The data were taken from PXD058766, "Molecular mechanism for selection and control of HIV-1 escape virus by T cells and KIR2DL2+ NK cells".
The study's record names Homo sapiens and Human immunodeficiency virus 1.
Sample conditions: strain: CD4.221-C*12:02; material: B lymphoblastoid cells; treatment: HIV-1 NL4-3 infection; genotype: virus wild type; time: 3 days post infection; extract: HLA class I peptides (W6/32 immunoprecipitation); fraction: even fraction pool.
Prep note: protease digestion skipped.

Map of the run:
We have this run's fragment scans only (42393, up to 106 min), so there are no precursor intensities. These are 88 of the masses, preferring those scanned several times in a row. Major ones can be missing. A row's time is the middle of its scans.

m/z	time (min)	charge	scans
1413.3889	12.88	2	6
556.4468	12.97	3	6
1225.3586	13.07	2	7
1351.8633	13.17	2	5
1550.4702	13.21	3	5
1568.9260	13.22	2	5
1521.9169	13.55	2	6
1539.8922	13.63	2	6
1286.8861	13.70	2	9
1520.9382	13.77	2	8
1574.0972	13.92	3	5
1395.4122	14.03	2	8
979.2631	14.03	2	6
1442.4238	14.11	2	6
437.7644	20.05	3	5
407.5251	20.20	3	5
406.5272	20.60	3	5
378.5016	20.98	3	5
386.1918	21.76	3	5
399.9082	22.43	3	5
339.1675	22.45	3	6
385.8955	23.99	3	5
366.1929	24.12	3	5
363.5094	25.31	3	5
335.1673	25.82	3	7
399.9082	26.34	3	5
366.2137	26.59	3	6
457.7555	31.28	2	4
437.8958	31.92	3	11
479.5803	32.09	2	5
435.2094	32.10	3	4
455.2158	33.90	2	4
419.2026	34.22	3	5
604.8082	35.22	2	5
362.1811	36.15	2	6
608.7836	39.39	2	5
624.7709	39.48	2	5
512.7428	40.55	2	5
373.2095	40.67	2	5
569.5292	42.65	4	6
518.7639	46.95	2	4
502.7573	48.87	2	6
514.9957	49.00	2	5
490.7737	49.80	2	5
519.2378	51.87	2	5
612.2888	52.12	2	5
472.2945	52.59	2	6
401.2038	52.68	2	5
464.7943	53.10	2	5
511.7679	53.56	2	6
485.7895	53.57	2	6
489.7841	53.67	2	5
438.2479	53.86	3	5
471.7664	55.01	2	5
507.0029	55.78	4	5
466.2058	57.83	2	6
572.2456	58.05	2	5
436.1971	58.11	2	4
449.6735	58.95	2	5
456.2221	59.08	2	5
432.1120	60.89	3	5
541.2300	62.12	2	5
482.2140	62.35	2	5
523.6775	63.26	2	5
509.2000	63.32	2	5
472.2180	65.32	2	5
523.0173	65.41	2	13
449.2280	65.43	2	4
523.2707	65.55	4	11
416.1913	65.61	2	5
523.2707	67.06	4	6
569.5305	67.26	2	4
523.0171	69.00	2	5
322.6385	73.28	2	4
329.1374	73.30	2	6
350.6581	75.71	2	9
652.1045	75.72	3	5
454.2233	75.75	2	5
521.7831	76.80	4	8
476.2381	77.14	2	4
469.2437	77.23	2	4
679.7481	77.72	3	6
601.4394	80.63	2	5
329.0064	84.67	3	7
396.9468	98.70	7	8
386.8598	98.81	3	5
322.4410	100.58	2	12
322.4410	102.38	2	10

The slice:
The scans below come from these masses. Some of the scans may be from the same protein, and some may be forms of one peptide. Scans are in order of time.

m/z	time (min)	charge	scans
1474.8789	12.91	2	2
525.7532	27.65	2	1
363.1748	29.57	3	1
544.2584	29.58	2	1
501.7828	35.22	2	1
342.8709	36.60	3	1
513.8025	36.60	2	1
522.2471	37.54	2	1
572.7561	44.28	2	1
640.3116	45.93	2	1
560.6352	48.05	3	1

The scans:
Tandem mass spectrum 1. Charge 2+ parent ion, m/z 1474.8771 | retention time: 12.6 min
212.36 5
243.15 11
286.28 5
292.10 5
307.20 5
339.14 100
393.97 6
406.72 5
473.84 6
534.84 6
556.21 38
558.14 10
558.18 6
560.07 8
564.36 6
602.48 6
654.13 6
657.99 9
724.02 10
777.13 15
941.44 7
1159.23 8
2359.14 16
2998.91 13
Fragment ions: no assignments
Match: no reliable match

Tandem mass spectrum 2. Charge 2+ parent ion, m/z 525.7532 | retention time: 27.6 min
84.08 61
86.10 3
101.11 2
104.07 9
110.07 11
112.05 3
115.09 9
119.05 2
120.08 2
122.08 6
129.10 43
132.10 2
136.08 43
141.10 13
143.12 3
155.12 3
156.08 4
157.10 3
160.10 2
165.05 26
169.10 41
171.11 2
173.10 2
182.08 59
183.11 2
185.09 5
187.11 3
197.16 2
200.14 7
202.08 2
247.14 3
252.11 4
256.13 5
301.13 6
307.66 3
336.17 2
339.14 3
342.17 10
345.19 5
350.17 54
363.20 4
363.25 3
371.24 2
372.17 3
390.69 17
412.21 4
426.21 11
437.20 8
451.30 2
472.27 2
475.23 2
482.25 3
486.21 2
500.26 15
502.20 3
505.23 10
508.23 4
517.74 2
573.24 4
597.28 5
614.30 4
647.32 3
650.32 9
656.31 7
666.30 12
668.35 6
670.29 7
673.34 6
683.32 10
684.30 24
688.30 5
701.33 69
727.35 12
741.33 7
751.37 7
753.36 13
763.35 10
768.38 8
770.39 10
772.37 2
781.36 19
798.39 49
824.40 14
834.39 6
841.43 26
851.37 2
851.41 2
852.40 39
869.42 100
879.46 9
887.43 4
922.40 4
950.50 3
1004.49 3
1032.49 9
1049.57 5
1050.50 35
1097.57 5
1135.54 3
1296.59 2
Fragment ions: 84.08 is immonium K-NH3, 101.11 is a1, 110.07 is immonium H, 136.08 is immonium Y, 141.10 is int PA-CO, 157.10 is int SP-CO, 169.10 is int PA, 182.08 is y1, 183.11 is b2-NH3, 185.09 is int SP, 200.14 is b2, 202.08 is int NS, 252.11 is int HN, 256.13 is int SPA, 301.13 is int YH, 307.66 is b5(2+), 339.14 is int HNS, 342.17 is b6-H2O(2+), 345.19 is b3-H2O, 350.17 is y3, 363.20 is b3, 372.17 is int AYH, 390.69 is b7-H2O(2+), 426.21 is b8-H2O(2+), 437.20 is y4, 472.27 is a4, 482.25 is b4-H2O, 486.21 is int AYHN, 500.26 is b4, 502.20 is int YHNS, 597.28 is b5-NH3, 614.30 is b5, 670.29 is y6-H2O, 673.34 is a6, 683.32 is b6-H2O, 684.30 is b6-NH3, 688.30 is y6, 701.33 is b6, 770.39 is a7, 781.36 is b7-NH3, 798.39 is b7, 841.43 is a8, 851.37 is y7, 851.41 is b8-H2O, 852.40 is b8-NH3, 869.42 is b8, 922.40 is y8, 1050.50 is precursor
Match: KAYHNSPAY
Assignment confidence: very strong, 99%

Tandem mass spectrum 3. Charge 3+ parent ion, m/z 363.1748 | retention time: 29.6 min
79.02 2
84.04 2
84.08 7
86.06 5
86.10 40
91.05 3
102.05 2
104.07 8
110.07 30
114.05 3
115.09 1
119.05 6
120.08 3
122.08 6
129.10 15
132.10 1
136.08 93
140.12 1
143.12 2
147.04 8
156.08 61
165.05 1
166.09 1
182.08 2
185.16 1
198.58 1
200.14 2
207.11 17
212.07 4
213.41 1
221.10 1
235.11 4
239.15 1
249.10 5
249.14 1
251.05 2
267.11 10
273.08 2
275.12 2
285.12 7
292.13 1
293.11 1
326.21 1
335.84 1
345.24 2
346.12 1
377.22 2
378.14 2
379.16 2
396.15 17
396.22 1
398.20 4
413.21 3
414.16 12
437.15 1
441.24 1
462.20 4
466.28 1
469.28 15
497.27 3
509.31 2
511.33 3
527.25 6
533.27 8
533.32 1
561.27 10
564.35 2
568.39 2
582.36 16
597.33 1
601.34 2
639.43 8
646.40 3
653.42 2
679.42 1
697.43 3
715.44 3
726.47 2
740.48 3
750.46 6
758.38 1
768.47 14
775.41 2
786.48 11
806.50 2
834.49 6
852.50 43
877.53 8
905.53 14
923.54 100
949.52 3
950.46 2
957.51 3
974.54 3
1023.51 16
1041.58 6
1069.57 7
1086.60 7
Fragment ions: 84.04 is immonium E-H2O, 84.08 is immonium K-NH3, 86.10 is immonium L/I, 102.05 is immonium E, 110.07 is immonium H, 156.08 is y1, 198.58 is y3-H2O(2+), 267.11 is y2-H2O, 285.12 is y2, 396.15 is y3-H2O, 398.20 is b4-CH4SO, 414.16 is y3, 462.20 is b4, 497.27 is b5-CH4SO, 527.25 is y4, 533.27 is a5, 561.27 is b5
Match: M(ox)AKDVIEEH
Assignment confidence: very strong, 99%

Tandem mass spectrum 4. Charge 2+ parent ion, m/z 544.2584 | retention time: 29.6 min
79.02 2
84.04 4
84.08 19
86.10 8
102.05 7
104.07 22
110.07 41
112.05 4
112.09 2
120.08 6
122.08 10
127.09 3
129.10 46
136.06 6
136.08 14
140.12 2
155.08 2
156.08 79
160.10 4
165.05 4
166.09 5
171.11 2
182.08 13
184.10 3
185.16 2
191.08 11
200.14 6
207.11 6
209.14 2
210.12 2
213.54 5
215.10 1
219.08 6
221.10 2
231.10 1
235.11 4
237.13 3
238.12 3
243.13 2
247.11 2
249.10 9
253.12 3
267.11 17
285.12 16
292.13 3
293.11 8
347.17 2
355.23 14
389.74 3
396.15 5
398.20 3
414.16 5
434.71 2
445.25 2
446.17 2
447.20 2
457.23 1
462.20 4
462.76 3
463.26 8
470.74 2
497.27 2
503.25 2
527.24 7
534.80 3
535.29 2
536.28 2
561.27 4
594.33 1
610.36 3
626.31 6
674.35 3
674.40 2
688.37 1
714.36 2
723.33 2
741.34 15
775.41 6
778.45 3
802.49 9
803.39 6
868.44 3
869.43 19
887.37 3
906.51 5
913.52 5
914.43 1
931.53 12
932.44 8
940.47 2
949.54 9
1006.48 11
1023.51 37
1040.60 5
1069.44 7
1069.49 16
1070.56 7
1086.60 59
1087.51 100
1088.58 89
Same neutral mass as scan 3, in a different charge state and at about the same time. Recurring here: that scan's b4, b5, y1, y2, y3 and y4.
Fragment ions: 84.04 is immonium E-H2O, 84.08 is immonium K-NH3, 86.10 is immonium L/I, 102.05 is immonium E, 110.07 is immonium H, 155.08 is b2-CH4SO, 156.08 is y1, 191.08 is a2, 219.08 is b2, 267.11 is y2-H2O, 285.12 is y2, 347.17 is b3, 396.15 is y3-H2O, 398.20 is b4-CH4SO, 414.16 is y3, 457.23 is int DVIE, 462.20 is b4, 470.74 is y8(2+), 497.27 is b5-CH4SO, 527.24 is y4, 561.27 is b5, 610.36 is b6-CH4SO, 626.31 is y5, 674.35 is b6, 723.33 is y6-H2O, 741.34 is y6, 803.39 is b7, 868.44 is b8-CH4SO, 869.43 is y7, 914.43 is b8-H2O, 932.44 is b8, 940.47 is y8, 1087.51 is precursor
Match: M(ox)AKDVIEEH
Assignment confidence: very strong, 99%

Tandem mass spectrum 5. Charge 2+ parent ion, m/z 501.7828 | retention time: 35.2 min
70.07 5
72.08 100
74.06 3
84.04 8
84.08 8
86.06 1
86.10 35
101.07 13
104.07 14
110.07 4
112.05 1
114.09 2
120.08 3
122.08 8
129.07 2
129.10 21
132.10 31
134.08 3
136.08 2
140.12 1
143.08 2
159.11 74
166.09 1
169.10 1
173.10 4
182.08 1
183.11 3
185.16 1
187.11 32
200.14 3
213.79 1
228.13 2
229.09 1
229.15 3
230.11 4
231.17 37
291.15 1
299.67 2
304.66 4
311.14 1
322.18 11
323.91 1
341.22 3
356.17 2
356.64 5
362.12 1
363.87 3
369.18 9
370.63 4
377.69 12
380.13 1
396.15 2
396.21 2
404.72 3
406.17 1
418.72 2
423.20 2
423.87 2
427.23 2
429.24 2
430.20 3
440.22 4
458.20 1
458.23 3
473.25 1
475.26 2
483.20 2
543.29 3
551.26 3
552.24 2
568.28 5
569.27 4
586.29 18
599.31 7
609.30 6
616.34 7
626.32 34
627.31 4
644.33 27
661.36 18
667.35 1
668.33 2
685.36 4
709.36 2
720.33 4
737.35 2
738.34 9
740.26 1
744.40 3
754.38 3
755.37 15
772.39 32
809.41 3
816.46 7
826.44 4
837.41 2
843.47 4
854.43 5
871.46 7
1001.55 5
Fragment ions: 72.08 is immonium V, 74.06 is immonium T, 84.04 is immonium Q-NH3, 84.08 is immonium K-NH3, 86.10 is immonium L/I, 101.07 is immonium Q, 114.09 is y1-H2O, 132.10 is y1, 159.11 is a2, 169.10 is b2-H2O, 187.11 is b2, 200.14 is int QV-CO, 228.13 is int QV, 229.09 is int NN, 230.11 is int TQ, 231.17 is y2, 341.22 is y3-H2O, 377.69 is b7-H2O(2+), 427.23 is b8-H2O(2+), 429.24 is b4, 458.20 is int NNTQ, 458.23 is int KNNT, 543.29 is b5, 616.34 is a6, 626.32 is b6-H2O, 627.31 is b6-NH3, 644.33 is b6, 744.40 is a7, 754.38 is b7-H2O, 755.37 is b7-NH3, 772.39 is b7, 816.46 is y7, 843.47 is a8, 854.43 is b8-NH3, 871.46 is b8
Match: SVKNNTQVL
Assignment confidence: very strong, 99%

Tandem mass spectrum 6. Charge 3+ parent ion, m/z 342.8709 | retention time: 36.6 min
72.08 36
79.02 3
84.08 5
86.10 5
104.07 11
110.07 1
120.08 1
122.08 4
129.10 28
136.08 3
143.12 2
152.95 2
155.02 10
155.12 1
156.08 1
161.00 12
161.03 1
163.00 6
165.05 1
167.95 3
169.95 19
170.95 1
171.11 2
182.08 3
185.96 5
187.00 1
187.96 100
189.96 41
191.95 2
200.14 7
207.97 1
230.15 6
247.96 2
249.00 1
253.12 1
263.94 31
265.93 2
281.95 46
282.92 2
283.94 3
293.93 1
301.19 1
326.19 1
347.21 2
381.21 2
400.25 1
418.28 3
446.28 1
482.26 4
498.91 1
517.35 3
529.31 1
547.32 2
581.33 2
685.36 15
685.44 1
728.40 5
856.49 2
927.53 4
Fragment ions: 72.08 is immonium V, 84.08 is immonium K-NH3, 120.08 is immonium F, 136.08 is immonium Y, 143.12 is a2, 171.11 is b2, 182.08 is y1, 253.12 is y2, 381.21 is y3, 418.28 is a4, 446.28 is b4, 482.26 is y4, 581.33 is y5, 728.40 is y6, 856.49 is y7, 927.53 is y8
Match: VAKFVTKAY
Assignment confidence: strong, 90%

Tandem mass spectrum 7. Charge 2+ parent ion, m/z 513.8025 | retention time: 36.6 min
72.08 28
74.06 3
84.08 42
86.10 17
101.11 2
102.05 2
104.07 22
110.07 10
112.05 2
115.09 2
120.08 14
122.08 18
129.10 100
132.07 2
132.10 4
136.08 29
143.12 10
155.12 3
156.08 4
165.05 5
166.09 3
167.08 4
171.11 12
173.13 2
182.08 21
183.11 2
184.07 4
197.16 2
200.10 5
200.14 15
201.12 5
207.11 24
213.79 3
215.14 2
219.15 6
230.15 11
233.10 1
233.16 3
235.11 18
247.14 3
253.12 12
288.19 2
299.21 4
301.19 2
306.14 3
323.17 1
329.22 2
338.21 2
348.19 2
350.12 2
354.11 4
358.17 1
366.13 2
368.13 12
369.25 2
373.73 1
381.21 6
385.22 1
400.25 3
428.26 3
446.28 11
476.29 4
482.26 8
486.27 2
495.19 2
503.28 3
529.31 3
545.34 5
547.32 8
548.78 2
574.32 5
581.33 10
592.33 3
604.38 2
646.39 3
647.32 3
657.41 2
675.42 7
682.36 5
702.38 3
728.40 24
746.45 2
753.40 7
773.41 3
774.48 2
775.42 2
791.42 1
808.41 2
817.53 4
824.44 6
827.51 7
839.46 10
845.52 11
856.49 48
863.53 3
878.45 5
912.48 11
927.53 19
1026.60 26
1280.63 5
The same neutral mass as scan 6, at another charge and at about the same time. Shared peaks include that scan's y1, y2, y3, y4, y5, y6, y7 and y8.
Fragment ions: 72.08 is immonium V, 74.06 is immonium T, 84.08 is immonium K-NH3, 101.11 is immonium K, 120.08 is immonium F, 136.08 is immonium Y, 143.12 is a2, 171.11 is b2, 182.08 is y1, 235.11 is y2-H2O, 253.12 is y2, 299.21 is b3, 301.19 is int TKA, 329.22 is int VTK, 348.19 is int FVT, 381.21 is y3, 400.25 is int VTKA, 428.26 is b4-H2O, 446.28 is b4, 476.29 is int KFVT, 482.26 is y4, 545.34 is b5, 581.33 is y5, 646.39 is b6, 728.40 is y6, 774.48 is b7, 817.53 is a8, 827.51 is b8-H2O, 839.46 is y7-NH3, 845.52 is b8, 856.49 is y7, 927.53 is y8, 1026.60 is precursor
Match: VAKFVTKAY
Assignment confidence: very strong, 99%

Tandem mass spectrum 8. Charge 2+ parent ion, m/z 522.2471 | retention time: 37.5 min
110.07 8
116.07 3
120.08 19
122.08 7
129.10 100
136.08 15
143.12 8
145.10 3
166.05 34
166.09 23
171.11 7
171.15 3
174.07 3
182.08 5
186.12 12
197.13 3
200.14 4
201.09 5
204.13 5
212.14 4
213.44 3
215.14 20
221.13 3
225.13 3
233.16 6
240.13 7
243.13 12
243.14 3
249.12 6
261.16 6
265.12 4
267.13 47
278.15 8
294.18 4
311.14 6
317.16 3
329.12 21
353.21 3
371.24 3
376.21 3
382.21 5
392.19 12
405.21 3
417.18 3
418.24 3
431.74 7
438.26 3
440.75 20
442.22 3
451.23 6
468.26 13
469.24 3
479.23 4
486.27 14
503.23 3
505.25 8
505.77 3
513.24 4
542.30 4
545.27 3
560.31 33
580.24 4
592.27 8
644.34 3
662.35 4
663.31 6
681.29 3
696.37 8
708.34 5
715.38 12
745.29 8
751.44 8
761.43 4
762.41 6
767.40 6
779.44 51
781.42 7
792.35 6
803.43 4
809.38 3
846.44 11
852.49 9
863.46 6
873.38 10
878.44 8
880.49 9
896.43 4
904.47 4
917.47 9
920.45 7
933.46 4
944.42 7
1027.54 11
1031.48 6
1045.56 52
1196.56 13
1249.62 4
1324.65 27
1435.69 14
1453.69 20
Fragment ions: 136.08 is immonium Y, 143.12 is a2, 166.05 is y1, 171.11 is b2, 265.12 is y2-CH4SO, 329.12 is y2, 513.24 is precursor-H2O(2+), 681.29 is y6-CH4SO, 715.38 is b7, 745.29 is y6, 809.38 is y7-CH4SO, 873.38 is y7, 878.44 is b8, 944.42 is y8
Match: VAKPTSMYM(ox)
Assignment confidence: strong, 90%

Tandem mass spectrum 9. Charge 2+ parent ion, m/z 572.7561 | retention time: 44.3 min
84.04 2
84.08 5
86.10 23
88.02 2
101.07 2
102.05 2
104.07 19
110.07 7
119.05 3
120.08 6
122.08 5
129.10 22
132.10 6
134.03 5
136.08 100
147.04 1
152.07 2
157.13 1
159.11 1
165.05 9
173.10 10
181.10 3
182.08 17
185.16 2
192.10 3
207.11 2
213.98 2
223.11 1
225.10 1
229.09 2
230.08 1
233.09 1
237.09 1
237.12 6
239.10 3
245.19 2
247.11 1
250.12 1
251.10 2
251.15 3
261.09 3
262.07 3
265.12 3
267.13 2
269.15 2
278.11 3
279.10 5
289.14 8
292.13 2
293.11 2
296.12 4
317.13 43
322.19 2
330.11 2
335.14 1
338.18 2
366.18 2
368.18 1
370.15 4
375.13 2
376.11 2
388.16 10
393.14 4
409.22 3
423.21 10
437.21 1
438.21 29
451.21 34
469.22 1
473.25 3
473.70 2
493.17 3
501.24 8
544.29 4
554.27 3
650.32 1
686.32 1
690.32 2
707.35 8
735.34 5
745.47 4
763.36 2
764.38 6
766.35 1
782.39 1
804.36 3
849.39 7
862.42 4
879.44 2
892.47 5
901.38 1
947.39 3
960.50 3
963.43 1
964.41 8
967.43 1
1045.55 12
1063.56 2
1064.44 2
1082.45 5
Fragment ions: 86.10 is immonium L/I, 110.07 is immonium H, 136.08 is immonium Y, 182.08 is y1, 223.11 is a2, 233.09 is b2-H2O, 251.10 is b2, 278.11 is y2-H2O, 279.10 is y2-NH3, 296.12 is y2, 322.19 is int HLA, 338.18 is int SHL, 370.15 is b3-H2O, 388.16 is b3, 393.14 is y3-NH3, 409.22 is int SHLA, 473.25 is a4, 473.70 is b8-NH3(2+), 501.24 is b4, 554.27 is b5-H2O, 707.35 is a6, 735.34 is b6, 849.39 is b7, 963.43 is b8, 964.41 is y8-NH3
Match: YSHLAYNNY
Assignment confidence: very strong, 99%

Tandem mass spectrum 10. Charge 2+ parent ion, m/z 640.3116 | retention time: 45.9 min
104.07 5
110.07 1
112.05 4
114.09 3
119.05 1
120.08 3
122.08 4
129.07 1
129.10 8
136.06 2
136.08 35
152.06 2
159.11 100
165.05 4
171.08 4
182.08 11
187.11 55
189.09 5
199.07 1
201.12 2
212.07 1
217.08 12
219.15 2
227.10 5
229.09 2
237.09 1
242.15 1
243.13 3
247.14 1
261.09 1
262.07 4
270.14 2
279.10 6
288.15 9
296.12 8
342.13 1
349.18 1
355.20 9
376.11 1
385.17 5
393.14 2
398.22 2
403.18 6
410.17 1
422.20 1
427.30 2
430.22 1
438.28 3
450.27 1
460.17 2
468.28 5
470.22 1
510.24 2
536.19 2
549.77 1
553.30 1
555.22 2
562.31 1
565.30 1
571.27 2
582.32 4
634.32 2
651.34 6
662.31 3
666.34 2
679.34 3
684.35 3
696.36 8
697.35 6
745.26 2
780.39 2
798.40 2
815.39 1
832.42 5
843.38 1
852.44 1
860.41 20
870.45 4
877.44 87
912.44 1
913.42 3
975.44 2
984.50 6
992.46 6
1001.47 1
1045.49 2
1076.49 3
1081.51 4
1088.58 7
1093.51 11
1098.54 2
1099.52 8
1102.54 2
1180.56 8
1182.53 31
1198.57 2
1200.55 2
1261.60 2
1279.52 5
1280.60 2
Fragment ions: 136.08 is immonium Y, 159.11 is a2, 182.08 is y1, 187.11 is b2, 189.09 is int TD-CO, 199.07 is int TD-H2O, 201.12 is int VT, 217.08 is int TD, 227.10 is int PE, 229.09 is int NN, 270.14 is b3-H2O, 279.10 is y2-NH3, 288.15 is b3, 296.12 is y2, 342.13 is int DPE, 355.20 is int PEK, 385.17 is b4-H2O, 393.14 is y3-NH3, 403.18 is b4, 410.17 is y3, 430.22 is y7-H2O(2+), 468.28 is int PEKL, 470.22 is int DPEK, 549.77 is b10(2+), 582.32 is int PEKLN, 634.32 is y5-NH3, 651.34 is y5, 696.36 is int PEKLNN, 780.39 is y6, 852.44 is b8-H2O, 860.41 is y7-NH3, 870.45 is b8, 877.44 is y7, 975.44 is y8-NH3, 984.50 is b9, 992.46 is y8, 1076.49 is y9-NH3, 1081.51 is b10-NH3, 1093.51 is y9, 1098.54 is b10
Match: SVTDPEKLNNY
Assignment confidence: very strong, 99%

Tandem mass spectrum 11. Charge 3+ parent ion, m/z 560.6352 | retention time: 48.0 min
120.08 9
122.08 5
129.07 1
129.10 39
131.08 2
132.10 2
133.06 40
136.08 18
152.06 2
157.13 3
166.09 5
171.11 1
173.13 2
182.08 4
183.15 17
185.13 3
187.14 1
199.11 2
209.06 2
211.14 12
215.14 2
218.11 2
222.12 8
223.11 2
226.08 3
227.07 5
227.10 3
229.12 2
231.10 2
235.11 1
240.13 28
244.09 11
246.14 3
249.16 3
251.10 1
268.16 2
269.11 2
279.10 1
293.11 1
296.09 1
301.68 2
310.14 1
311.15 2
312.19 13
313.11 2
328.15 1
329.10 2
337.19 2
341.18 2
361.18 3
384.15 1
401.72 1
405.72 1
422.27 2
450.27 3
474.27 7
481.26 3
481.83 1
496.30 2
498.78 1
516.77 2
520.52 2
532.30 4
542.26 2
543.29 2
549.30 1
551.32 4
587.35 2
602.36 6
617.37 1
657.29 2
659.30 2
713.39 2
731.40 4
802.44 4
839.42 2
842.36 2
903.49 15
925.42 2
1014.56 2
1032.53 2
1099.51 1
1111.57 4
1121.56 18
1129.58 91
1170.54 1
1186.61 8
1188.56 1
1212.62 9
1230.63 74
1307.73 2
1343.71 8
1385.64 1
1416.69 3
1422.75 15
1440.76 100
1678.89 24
Fragment ions: 157.13 is int LA-CO, 171.11 is int TP-CO, 183.15 is int PI-CO, 185.13 is int LA, 187.14 is int IT-CO, 199.11 is int TP, 211.14 is int PI, 215.14 is int IT, 222.12 is b2-H2O, 223.11 is b2-NH3, 227.10 is int PE, 231.10 is int ET, 240.13 is b2, 301.68 is y5(2+), 310.14 is int TPE-H2O, 312.19 is int PIT, 328.15 is int TPE, 337.19 is b3, 361.18 is y3, 401.72 is y7(2+), 422.27 is a4, 450.27 is b4, 474.27 is y4, 516.77 is y9(2+), 551.32 is b5, 602.36 is y5, 713.39 is y6-H2O, 731.40 is y6, 802.44 is y7, 903.49 is y8, 1032.53 is y9, 1111.57 is y10-H2O, 1129.58 is y10, 1212.62 is y11-H2O, 1230.63 is y11, 1343.71 is y12, 1422.75 is y13-H2O, 1440.76 is y13
Match: (pyro)-QKPITPETAEKLARD
Assignment confidence: very strong, 99%

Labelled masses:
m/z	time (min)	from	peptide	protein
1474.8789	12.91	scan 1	unassigned	-
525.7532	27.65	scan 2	KAYHNSPAY	SMARCE1
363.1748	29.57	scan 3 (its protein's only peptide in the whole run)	M(ox)AKDVIEEH	FXR1 (rests on one peptide)
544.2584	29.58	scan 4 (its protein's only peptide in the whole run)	M(ox)AKDVIEEH	FXR1 (rests on one peptide)
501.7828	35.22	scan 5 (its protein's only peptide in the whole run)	SVKNNTQVL	SNRPD2 (rests on one peptide)
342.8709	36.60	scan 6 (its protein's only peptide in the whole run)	VAKFVTKAY	DIDO1 (or a close relative) (rests on one peptide)
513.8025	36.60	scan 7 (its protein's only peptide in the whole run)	VAKFVTKAY	DIDO1 (or a close relative) (rests on one peptide)
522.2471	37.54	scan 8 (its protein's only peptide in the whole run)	VAKPTSMYM(ox)	DLG1 (rests on one peptide)
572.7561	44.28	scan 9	YSHLAYNNY	SMARCE1
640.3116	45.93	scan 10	SVTDPEKLNNY	DOT1L
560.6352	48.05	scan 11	(pyro)-QKPITPETAEKLARD	CDC42

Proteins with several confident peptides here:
- Scans 2 and 9: 2 peptides of SWI/SNF-related matrix-associated actin-dependent regulator of chromatin subfamily E member 1 (SMARCE1, Q969G3). These scans cover residues 31-39 and 131-139 of its 411 residues.